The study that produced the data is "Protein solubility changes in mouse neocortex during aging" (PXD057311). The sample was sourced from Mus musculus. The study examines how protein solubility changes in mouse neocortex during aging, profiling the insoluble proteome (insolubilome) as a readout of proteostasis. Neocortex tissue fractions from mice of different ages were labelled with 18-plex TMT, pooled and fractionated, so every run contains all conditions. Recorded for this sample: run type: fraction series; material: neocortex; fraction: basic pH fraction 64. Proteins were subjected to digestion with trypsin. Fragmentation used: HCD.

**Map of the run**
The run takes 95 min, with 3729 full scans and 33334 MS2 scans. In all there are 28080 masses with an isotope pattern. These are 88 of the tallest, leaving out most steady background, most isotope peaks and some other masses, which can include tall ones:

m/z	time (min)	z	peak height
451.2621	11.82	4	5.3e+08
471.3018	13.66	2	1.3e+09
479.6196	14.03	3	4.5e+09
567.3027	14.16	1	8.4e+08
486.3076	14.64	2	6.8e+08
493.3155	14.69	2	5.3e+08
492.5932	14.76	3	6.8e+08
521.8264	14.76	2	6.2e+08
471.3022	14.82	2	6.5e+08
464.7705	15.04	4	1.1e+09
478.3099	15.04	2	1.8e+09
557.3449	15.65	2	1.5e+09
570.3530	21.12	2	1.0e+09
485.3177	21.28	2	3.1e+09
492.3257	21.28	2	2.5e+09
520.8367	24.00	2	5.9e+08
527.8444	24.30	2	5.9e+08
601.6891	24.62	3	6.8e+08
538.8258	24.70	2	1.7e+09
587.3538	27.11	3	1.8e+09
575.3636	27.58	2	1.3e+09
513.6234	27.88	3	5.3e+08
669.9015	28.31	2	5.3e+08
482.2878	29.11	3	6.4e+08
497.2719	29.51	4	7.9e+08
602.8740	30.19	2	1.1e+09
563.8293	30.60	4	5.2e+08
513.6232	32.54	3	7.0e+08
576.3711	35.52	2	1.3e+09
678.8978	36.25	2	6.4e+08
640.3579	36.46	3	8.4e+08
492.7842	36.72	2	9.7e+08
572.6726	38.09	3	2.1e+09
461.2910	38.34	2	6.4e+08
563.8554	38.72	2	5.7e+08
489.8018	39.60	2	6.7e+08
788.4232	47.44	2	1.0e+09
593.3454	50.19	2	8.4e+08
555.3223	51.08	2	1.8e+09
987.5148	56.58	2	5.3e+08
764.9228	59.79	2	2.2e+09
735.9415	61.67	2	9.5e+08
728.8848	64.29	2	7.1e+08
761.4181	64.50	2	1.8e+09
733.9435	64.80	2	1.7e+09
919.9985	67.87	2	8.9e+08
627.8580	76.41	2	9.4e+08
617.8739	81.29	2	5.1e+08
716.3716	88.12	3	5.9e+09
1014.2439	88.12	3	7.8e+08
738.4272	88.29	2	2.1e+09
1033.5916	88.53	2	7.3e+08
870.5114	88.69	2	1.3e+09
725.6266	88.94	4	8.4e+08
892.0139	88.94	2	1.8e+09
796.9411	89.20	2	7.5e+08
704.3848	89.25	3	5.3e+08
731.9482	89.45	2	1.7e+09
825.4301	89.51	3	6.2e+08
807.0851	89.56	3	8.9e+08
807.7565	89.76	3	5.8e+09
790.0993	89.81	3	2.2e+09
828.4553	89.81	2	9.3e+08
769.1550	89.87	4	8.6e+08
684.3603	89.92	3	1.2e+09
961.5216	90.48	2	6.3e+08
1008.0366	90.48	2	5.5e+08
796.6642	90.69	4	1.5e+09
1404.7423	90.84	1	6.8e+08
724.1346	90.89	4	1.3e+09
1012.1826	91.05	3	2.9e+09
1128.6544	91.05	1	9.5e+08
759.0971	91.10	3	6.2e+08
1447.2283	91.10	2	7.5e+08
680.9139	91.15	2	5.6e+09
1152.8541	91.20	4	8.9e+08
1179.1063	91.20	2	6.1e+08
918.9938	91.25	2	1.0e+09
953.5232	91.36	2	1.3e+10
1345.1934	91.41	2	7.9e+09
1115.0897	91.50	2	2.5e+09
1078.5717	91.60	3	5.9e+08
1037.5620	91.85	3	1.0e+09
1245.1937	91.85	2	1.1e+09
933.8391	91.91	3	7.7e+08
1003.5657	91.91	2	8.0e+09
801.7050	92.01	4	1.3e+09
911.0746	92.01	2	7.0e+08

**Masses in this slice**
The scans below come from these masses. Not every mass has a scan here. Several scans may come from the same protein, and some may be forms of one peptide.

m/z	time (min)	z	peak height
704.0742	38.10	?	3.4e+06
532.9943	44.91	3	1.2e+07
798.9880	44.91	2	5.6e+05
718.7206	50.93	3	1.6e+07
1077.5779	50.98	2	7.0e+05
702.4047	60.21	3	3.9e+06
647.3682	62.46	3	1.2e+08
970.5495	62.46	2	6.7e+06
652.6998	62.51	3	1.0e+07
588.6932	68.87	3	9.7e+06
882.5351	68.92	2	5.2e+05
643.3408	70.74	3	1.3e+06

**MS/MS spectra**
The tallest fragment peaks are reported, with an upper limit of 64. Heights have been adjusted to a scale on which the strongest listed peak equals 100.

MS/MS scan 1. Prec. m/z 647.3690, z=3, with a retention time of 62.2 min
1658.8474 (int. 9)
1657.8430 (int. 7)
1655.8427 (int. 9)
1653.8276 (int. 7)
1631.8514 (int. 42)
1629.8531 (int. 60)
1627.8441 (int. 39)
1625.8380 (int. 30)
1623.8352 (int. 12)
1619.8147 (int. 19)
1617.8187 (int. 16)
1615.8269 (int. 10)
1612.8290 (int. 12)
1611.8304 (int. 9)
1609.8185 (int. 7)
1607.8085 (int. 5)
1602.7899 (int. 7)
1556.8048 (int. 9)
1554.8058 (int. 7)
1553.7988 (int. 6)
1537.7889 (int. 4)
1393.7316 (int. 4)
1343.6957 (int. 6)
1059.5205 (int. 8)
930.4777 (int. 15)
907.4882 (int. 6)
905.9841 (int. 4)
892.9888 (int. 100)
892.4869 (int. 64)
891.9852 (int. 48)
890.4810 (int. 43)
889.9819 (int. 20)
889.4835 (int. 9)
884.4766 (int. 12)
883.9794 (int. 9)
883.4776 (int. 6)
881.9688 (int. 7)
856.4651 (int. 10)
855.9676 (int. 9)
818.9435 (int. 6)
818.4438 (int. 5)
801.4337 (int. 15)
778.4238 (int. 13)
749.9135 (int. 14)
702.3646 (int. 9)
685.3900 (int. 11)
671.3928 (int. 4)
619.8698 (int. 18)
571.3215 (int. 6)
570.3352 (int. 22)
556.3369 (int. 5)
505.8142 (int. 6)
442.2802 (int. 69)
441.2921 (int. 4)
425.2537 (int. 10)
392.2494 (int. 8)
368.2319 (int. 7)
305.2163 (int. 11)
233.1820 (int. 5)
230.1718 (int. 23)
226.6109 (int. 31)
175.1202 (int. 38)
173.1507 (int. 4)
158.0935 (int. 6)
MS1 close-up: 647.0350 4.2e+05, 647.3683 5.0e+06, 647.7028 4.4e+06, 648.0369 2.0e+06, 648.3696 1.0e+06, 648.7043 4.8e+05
Putative peptide: (tmtpro)-SGK(tmtpro)EEVMEGPLR - 0.99
From: Intercellular adhesion molecule 5 (Icam5, Q60625)
Peak annotations:
442.2802 y4
175.1202 y1
570.3352 b5^2
619.8698 b6^2
801.4337 y7
930.4777 y8
749.9135 b8^2
778.4238 b9^2
685.3900 b7^2
305.2163 cleaved tag
425.2537 y4-17
702.3646 y6
1059.5205 y9
392.2494 b1
368.2319 y3-17
505.8142 b4^2
158.0935 y1-17
818.9435 b10-17^2 iso1
571.3215 y5
818.4438 b10-17^2
441.2921 b3^2

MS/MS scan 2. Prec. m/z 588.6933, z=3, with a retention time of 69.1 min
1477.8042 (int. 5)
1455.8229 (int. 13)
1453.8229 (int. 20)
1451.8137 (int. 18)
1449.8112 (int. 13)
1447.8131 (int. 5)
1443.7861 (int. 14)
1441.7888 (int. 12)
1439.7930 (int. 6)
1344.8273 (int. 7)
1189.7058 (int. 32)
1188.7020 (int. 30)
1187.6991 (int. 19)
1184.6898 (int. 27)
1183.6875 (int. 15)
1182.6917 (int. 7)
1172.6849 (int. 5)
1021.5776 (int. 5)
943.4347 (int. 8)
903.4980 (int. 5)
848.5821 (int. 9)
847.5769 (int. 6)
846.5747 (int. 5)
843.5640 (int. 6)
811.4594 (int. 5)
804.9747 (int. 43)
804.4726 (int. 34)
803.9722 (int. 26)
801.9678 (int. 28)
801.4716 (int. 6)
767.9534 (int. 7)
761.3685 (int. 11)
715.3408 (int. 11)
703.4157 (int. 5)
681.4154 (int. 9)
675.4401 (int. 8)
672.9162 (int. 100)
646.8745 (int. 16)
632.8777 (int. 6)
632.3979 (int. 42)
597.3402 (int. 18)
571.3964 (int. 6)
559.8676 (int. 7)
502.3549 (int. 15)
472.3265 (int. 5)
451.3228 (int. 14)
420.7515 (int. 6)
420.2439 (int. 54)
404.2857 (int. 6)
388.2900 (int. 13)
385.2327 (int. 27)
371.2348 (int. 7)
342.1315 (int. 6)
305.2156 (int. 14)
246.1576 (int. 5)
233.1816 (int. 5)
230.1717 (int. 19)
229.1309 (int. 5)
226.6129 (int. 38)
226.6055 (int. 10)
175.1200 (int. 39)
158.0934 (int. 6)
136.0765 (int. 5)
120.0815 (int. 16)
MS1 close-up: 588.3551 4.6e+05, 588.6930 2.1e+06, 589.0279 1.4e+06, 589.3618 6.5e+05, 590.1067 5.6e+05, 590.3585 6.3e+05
Putative peptide: (tmtpro)-DPEDK(tmtpro)VILAR - 0.99
From: Transmembrane emp24 domain-containing protein 9 (Tmed9, Q99KF1)
Peak annotations:
672.9162 y9^2
420.2439 b1
175.1200 y1
597.3402 b5^2
646.8745 b6^2
502.3549 y6^2
305.2156 cleaved tag
761.3685 b4
559.8676 y7^2
1344.8273 y9
158.0934 y1-17
342.1315 int(PED)
571.3964 y5
703.4157 b7^2
246.1576 y2
229.1309 y2-17
472.3265 y4

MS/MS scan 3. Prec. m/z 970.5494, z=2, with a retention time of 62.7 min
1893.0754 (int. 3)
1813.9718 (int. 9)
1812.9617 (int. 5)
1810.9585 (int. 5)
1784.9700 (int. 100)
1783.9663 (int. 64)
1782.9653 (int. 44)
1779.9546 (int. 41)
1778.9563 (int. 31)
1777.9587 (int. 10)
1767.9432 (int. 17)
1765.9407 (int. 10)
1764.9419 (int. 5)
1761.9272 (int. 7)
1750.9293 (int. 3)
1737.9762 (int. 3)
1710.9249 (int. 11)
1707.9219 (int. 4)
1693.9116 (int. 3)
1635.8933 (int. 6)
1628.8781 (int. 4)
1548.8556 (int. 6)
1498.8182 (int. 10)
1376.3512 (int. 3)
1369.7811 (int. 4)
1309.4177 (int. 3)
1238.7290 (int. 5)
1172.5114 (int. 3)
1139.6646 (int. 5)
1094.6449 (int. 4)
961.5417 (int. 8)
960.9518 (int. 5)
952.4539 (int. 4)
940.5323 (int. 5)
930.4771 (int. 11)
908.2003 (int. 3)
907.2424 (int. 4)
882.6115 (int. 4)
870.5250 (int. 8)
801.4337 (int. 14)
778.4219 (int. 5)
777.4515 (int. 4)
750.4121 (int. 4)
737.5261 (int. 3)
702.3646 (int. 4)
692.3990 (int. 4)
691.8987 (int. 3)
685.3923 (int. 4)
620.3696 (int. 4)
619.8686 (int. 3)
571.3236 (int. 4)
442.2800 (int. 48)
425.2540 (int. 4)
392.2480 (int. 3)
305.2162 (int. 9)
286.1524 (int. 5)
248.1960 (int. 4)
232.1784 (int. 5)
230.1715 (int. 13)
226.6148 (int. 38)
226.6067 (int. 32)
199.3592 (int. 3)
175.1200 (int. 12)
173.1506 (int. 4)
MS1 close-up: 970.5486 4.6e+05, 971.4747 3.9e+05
Same neutral mass as scan 1, at another charge and at about the same time. Recurring here: that scan's b7^2, b9^2, y1, y4, y5, y6, y7 and y8.
Putative peptide: (tmtpro)-SGK(tmtpro)EEVMEGPLR - 0.99
From: Intercellular adhesion molecule 5 (Icam5, Q60625)
Peak annotations:
442.2800 y4
801.4337 y7
175.1200 y1
930.4771 y8
1498.8182 b8
305.2162 cleaved tag
961.5417 precursor-18^2
1548.8556 y11
1139.6646 b5
1238.7290 b6
778.4219 b9^2
1369.7811 b7
685.3923 b7^2
571.3236 y5
702.3646 y6
620.3696 b6^2 iso1
425.2540 y4-17
392.2480 b1
619.8686 b6^2

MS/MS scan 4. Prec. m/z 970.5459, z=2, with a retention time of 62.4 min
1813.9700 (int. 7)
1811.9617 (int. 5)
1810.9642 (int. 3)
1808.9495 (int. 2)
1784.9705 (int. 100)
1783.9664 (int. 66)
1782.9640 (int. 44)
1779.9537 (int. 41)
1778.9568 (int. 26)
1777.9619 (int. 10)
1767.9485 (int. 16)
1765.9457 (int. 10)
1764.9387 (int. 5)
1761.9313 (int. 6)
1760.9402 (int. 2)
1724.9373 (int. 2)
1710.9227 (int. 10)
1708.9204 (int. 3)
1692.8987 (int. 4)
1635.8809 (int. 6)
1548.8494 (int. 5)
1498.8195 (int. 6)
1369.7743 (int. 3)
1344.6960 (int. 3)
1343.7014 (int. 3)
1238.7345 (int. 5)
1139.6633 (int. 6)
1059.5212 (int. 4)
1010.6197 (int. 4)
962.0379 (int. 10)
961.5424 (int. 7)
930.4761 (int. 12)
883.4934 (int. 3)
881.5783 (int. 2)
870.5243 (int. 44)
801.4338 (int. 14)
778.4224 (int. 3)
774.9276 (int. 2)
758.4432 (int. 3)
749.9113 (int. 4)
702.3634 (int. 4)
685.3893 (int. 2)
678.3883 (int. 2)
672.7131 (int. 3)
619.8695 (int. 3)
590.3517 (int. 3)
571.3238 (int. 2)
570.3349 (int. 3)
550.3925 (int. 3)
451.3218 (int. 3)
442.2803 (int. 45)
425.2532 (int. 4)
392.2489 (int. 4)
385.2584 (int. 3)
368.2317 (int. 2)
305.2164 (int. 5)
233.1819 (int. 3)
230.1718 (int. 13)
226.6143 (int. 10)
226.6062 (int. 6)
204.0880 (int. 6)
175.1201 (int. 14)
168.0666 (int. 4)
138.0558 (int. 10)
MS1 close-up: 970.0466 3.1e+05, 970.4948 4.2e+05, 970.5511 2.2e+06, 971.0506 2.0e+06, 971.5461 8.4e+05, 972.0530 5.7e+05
The same precursor as scan 3 and at about the same time. The peaks in common include that scan's b9^2, y1, y4, y5, y6, y7, y8 and y11.
Putative peptide: (tmtpro)-SGK(tmtpro)EEVMEGPLR - 0.99
From: Intercellular adhesion molecule 5 (Icam5, Q60625)
Peak annotations:
442.2803 y4
801.4338 y7
175.1201 y1
930.4761 y8
962.0379 precursor-17^2
961.5424 precursor-18^2
1498.8195 b8
1139.6633 b5
1548.8494 y11
305.2164 cleaved tag
1238.7345 b6
425.2532 y4-17
392.2489 b1
1010.6197 b4
702.3634 y6
1059.5212 y9
749.9113 b8^2
1369.7743 b7
385.2584 y3
778.4224 b9^2
619.8695 b6^2
883.4934 b11^2
881.5783 b3
774.9276 y11^2
685.3893 b7^2
368.2317 y3-17
571.3238 y5

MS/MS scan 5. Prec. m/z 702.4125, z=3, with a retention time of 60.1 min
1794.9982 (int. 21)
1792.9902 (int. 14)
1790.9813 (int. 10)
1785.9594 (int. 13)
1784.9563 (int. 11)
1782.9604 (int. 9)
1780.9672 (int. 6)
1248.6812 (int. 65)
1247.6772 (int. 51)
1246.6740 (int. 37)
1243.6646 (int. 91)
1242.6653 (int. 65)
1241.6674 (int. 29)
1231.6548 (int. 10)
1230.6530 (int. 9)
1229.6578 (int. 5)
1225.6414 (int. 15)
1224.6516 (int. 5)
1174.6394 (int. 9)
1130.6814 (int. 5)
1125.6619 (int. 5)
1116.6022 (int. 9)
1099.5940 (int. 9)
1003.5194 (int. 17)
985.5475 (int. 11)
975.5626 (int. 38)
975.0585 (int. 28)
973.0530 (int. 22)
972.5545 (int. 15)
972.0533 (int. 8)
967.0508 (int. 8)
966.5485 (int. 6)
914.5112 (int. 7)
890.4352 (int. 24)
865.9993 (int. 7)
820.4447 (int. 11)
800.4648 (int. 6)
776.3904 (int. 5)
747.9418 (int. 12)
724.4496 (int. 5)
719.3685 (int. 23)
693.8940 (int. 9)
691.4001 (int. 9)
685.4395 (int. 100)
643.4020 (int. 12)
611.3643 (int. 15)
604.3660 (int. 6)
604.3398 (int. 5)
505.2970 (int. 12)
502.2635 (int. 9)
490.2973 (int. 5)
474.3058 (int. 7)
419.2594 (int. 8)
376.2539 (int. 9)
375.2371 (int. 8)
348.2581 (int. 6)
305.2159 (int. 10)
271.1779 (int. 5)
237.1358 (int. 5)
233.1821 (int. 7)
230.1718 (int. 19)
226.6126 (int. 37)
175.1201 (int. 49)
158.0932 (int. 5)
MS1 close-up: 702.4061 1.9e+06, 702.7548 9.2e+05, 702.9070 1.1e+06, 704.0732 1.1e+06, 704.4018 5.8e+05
Putative peptide: (tmtpro)-AEVTDEK(tmtpro)LHVTVR - 0.90
From: Protein kinase C alpha type (Prkca, P20444)
Peak annotations:
175.1201 y1
611.3643 y5
747.9418 b8^2
505.2970 b2
643.4020 y8^2
820.4447 b5
305.2159 cleaved tag
691.4001 b7^2
376.2539 b1
375.2371 y3
474.3058 y4
865.9993 b10^2
348.2581 a1
604.3660 b3
158.0932 y1-17
724.4496 y6

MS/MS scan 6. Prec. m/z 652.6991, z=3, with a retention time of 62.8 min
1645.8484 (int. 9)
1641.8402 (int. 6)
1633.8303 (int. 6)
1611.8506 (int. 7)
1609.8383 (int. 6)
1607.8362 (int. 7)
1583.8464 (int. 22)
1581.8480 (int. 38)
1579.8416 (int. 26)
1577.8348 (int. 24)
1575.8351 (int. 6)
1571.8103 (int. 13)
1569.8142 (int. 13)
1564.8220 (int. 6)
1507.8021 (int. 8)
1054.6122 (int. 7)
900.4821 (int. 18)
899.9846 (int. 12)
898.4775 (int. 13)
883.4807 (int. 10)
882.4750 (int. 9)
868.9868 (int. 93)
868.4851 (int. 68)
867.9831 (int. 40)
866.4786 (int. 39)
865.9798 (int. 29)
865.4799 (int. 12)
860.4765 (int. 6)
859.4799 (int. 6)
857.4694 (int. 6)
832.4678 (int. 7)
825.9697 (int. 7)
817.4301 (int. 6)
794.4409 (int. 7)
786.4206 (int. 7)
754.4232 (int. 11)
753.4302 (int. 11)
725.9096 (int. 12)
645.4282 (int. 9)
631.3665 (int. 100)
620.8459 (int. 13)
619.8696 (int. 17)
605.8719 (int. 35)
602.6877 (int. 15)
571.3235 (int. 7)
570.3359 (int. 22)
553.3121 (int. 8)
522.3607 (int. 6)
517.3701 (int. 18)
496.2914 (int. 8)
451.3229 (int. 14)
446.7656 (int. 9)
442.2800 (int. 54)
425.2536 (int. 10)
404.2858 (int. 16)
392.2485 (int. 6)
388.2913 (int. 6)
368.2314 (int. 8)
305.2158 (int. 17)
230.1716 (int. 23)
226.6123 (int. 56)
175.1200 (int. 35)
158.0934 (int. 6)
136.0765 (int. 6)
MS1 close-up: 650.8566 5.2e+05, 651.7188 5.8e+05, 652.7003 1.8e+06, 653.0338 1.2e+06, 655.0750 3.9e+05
Compared with scan 1, this peptide measures about 15.99 Da heavier. Shared peaks include that scan's b1, b5^2, b6^2, y1, y4 and y5. Moved by the same mass, divided by the ion's charge: scan 1's b9^2 to 786.4206, y7 to 817.4301.
Putative peptide: (tmtpro)-SGK(tmtpro)EEVM(ox)EGPLR - 0.99
From: Intercellular adhesion molecule 5 (Icam5, Q60625)
Peak annotations:
631.3665 precursor-64^3
442.2800 y4
175.1200 y1
570.3359 b5^2
305.2158 cleaved tag
619.8696 b6^2
753.4302 y7-64
883.4807 y8-64 iso1
425.2536 y4-17
882.4750 y8-64
553.3121 y5-18
368.2314 y3-17
571.3235 y5
786.4206 b9^2
817.4301 y7
392.2485 b1
158.0934 y1-17

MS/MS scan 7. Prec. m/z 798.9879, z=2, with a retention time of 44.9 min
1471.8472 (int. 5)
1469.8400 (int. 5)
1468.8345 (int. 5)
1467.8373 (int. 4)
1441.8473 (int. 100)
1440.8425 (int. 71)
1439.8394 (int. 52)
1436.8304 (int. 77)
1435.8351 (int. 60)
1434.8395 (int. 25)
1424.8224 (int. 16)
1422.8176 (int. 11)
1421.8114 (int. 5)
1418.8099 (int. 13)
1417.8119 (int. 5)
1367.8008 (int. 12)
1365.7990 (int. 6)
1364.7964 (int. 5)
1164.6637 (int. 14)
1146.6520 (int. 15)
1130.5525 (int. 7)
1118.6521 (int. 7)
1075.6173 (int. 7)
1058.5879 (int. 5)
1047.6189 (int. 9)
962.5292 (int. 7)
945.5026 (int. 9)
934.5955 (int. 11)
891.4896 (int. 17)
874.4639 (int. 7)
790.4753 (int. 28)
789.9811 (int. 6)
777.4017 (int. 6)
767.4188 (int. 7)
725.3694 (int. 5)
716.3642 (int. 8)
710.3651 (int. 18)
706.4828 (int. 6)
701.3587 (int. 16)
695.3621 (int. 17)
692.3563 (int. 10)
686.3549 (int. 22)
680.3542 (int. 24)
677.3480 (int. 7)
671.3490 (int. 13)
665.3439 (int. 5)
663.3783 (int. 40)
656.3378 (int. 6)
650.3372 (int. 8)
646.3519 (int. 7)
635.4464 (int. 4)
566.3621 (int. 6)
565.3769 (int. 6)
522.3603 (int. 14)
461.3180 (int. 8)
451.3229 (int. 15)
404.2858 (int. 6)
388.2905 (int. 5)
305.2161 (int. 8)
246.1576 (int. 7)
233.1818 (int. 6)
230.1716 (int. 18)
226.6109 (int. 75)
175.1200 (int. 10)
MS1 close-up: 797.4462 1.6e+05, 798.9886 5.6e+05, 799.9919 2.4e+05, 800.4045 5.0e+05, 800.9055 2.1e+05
Putative peptide: (tmtpro)-RSDVEAIAK(tmtpro) - 0.99
From: Cytochrome b-245 chaperone 1 (Cybc1, Q3TYS2)
Peak annotations:
663.3783 b3
790.4753 precursor-17^2
891.4896 b5
1146.6520 b8
451.3229 y1
522.3603 y2
934.5955 y6
945.5026 b6-17
1047.6189 a7
461.3180 b1
305.2161 cleaved tag
1118.6521 y8-18
1075.6173 b7
646.3519 b3-17
962.5292 b6
874.4639 b5-17
789.9811 precursor-18^2
706.4828 y4
1058.5879 b7-17
635.4464 y3

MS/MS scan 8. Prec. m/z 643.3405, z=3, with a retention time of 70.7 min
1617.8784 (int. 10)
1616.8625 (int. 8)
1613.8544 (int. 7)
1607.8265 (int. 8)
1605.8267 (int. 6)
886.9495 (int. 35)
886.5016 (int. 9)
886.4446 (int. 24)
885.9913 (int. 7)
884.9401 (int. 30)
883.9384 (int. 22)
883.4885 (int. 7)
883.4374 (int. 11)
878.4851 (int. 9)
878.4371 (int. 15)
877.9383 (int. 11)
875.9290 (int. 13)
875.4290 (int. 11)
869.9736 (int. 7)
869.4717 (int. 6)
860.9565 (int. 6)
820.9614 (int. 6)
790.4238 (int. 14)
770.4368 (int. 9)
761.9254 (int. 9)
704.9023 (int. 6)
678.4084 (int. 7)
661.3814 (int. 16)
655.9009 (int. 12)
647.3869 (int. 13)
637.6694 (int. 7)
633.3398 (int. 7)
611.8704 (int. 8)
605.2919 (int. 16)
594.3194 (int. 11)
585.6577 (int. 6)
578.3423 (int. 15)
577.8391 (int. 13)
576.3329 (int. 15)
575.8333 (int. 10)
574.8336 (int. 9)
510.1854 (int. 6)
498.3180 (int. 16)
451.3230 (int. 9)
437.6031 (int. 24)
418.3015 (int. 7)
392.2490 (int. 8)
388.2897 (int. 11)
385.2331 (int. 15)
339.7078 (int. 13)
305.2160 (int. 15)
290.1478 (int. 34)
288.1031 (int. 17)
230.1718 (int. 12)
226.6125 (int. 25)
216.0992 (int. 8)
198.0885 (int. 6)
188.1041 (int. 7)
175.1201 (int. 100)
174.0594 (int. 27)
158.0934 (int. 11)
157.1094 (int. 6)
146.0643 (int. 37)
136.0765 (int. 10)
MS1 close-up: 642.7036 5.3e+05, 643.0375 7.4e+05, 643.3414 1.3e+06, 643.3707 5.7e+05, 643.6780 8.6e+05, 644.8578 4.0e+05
Putative peptide: (ac)-MNTNDAK(tmtpro)EYLARR - 0.99
From: Adenylate kinase isoenzyme 5 (Ak5, Q920P5)
Peak annotations:
175.1201 y1
146.0643 a1
174.0594 b1
288.1031 b2
498.3180 y4-17
661.3814 y5-17
385.2331 y3-17
305.2160 cleaved tag
790.4238 y6-17
647.3869 y8-17^2
339.7078 y5^2
655.9009 y8^2
158.0934 y1-17
136.0765 imm. Y
761.9254 y10-17^2
770.4368 y10^2
216.0992 int(NT)
611.8704 y7-17^2
678.4084 y5
869.9736 y12-17^2 iso1
637.6694 precursor-17^3
188.1041 int(NT-28)
198.0885 int(NT-18)
704.9023 y9-17^2
585.6577 y12^3
157.1094 y1-18
869.4717 y12-17^2
820.9614 y11^2

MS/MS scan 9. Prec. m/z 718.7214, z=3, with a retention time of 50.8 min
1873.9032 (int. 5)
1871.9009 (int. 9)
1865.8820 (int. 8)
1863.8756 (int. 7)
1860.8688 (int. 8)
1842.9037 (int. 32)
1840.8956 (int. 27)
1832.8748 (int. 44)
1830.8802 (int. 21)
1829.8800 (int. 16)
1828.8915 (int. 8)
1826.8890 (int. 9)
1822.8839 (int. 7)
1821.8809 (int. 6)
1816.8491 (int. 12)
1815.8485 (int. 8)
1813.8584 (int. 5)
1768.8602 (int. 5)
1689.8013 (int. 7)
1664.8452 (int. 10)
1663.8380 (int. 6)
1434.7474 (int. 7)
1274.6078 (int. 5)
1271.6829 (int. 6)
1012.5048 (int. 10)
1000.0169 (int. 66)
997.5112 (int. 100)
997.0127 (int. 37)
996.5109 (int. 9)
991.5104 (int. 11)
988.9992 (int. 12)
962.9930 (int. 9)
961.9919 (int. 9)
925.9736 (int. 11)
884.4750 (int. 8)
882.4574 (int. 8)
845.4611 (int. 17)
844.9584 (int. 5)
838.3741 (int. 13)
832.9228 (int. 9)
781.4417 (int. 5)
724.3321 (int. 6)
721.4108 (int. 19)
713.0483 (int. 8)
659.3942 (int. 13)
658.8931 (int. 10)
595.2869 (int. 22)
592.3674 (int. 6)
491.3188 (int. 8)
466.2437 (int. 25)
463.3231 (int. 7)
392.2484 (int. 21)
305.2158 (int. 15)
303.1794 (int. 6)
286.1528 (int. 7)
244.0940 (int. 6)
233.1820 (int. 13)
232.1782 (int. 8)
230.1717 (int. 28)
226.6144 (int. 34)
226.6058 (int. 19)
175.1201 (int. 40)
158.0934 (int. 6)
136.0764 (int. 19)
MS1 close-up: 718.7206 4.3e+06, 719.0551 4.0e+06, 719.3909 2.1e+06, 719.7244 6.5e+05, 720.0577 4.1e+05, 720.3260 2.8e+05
Putative peptide: (tmtpro)-SVTEYK(tmtpro)NEEYQR - 0.99
From: YTH domain-containing protein 1 (Ythdc1, E9Q5K9)
Peak annotations:
175.1201 y1
466.2437 y3
595.2869 y4
392.2484 b1
721.4108 b4
136.0764 imm. Y
305.2158 cleaved tag
838.3741 y6
659.3942 b6^2 iso1
658.8931 b6^2
1664.8452 y10 iso1
491.3188 b2
713.0483 precursor-17^3
884.4750 b5
286.1528 y2-17
463.3231 a2
592.3674 b3
1663.8380 y10
724.3321 y5
303.1794 y2
158.0934 y1-17
844.9584 b9^2

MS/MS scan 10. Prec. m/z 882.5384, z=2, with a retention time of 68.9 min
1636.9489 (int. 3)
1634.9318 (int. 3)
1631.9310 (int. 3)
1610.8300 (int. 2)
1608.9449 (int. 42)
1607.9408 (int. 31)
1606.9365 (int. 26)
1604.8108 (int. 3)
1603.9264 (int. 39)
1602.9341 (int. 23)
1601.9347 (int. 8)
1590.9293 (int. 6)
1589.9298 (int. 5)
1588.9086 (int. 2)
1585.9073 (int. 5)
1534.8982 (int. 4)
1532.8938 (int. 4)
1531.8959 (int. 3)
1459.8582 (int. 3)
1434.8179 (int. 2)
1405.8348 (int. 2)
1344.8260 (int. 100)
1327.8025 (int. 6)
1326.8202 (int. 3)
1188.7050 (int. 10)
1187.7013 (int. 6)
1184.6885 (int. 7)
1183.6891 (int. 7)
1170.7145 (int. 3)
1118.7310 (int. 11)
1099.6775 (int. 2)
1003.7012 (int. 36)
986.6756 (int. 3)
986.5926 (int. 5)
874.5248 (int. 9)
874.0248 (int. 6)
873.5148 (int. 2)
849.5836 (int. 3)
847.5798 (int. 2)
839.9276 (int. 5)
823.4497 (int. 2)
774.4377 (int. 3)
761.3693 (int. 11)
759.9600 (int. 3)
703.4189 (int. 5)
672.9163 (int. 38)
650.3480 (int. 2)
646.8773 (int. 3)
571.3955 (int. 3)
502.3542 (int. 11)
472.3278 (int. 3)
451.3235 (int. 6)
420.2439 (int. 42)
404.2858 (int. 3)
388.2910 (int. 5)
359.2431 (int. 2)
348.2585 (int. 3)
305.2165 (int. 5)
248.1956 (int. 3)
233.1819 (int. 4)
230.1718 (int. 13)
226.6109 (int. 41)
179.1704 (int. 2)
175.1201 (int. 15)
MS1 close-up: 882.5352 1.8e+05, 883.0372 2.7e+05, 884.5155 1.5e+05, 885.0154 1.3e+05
Same neutral mass as scan 2, at another charge and at about the same time. Shared peaks include scan 2's b6^2, b7^2, y1, y4, y5, y6^2, y9 and y9^2.
Putative peptide: (tmtpro)-DPEDK(tmtpro)VILAR - 0.99
From: Transmembrane emp24 domain-containing protein 9 (Tmed9, Q99KF1)
Peak annotations:
1344.8260 y9
420.2439 b1
672.9163 y9^2
1003.7012 y6
175.1201 y1
502.3542 y6^2
1118.7310 y7
761.3693 b4
874.5248 precursor-17^2 iso1
874.0248 precursor-17^2
1327.8025 y9-17
986.5926 int(PEDK(tmtpro)VI)
305.2165 cleaved tag
703.4189 b7^2
571.3955 y5
646.8773 b6^2
774.4377 int(PEDK(tmtpro))
759.9600 b8^2
472.3278 y4
1326.8202 y9-18
986.6756 y6-17
1405.8348 b7
359.2431 y3

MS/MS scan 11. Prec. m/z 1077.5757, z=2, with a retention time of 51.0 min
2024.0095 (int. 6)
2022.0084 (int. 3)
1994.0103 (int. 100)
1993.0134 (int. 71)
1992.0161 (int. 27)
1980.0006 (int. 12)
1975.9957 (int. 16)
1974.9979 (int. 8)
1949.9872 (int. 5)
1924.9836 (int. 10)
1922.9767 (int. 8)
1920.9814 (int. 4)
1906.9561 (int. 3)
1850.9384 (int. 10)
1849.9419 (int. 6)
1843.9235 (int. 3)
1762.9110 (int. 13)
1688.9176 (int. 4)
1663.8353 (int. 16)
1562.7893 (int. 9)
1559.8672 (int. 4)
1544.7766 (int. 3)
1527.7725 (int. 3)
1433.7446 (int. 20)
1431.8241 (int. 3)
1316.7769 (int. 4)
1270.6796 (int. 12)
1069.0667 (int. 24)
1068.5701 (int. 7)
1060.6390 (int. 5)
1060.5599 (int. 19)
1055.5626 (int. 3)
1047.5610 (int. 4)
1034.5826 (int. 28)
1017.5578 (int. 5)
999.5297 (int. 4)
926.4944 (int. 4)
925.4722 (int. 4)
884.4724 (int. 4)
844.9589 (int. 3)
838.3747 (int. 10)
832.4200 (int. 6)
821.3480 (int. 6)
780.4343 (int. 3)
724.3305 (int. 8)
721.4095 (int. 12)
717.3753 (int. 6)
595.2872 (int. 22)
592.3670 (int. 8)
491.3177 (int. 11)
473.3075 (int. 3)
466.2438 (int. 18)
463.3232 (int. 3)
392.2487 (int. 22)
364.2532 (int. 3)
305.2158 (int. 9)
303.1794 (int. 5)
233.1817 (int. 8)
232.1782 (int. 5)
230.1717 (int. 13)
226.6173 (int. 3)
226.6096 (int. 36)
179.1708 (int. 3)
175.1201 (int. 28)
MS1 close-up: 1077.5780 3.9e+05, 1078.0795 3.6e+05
Same neutral mass as scan 9, in a different charge state and at about the same time. Recurring here: that scan's b9^2, y1, y2, y3, y4, y5, y6 and y10.
Putative peptide: (tmtpro)-SVTEYK(tmtpro)NEEYQR - 0.99
From: YTH domain-containing protein 1 (Ythdc1, E9Q5K9)
Peak annotations:
175.1201 y1
1069.0667 precursor-17^2
595.2872 y4
392.2487 b1
1433.7446 y8
466.2438 y3
1663.8353 y10
1762.9110 y11
1270.6796 y7
721.4095 b4
491.3177 b2
838.3747 y6
1562.7893 y9
305.2158 cleaved tag
724.3305 y5
592.3670 b3
1068.5701 precursor-18^2
832.4200 y10^2
717.3753 y8^2
821.3480 y6-17
303.1794 y2
1559.8672 b8
1316.7769 b6
1688.9176 b9
884.4724 b5
926.4944 b10^2
844.9589 b9^2
364.2532 a1
473.3075 b2-18
1544.7766 y9-18
463.3232 a2
780.4343 b8^2

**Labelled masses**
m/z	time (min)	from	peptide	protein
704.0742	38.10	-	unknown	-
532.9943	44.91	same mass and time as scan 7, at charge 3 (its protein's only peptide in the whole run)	(tmtpro)-RSDVEAIAK(tmtpro)	Cybc1 (rests on one peptide)
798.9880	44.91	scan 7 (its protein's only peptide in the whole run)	(tmtpro)-RSDVEAIAK(tmtpro)	Cybc1 (rests on one peptide)
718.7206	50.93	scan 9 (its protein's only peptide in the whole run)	(tmtpro)-SVTEYK(tmtpro)NEEYQR	Ythdc1 (rests on one peptide)
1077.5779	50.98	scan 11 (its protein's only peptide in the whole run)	(tmtpro)-SVTEYK(tmtpro)NEEYQR	Ythdc1 (rests on one peptide)
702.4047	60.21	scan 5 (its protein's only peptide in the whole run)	(tmtpro)-AEVTDEK(tmtpro)LHVTVR	Prkca (rests on one peptide)
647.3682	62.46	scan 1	(tmtpro)-SGK(tmtpro)EEVMEGPLR	Icam5
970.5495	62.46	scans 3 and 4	(tmtpro)-SGK(tmtpro)EEVMEGPLR	Icam5
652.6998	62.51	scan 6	(tmtpro)-SGK(tmtpro)EEVM(ox)EGPLR	Icam5
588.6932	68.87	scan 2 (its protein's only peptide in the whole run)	(tmtpro)-DPEDK(tmtpro)VILAR	Tmed9 (rests on one peptide)
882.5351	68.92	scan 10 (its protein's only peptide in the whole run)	(tmtpro)-DPEDK(tmtpro)VILAR	Tmed9 (rests on one peptide)
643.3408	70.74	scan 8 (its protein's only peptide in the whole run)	(ac)-MNTNDAK(tmtpro)EYLARR	Ak5 (rests on one peptide)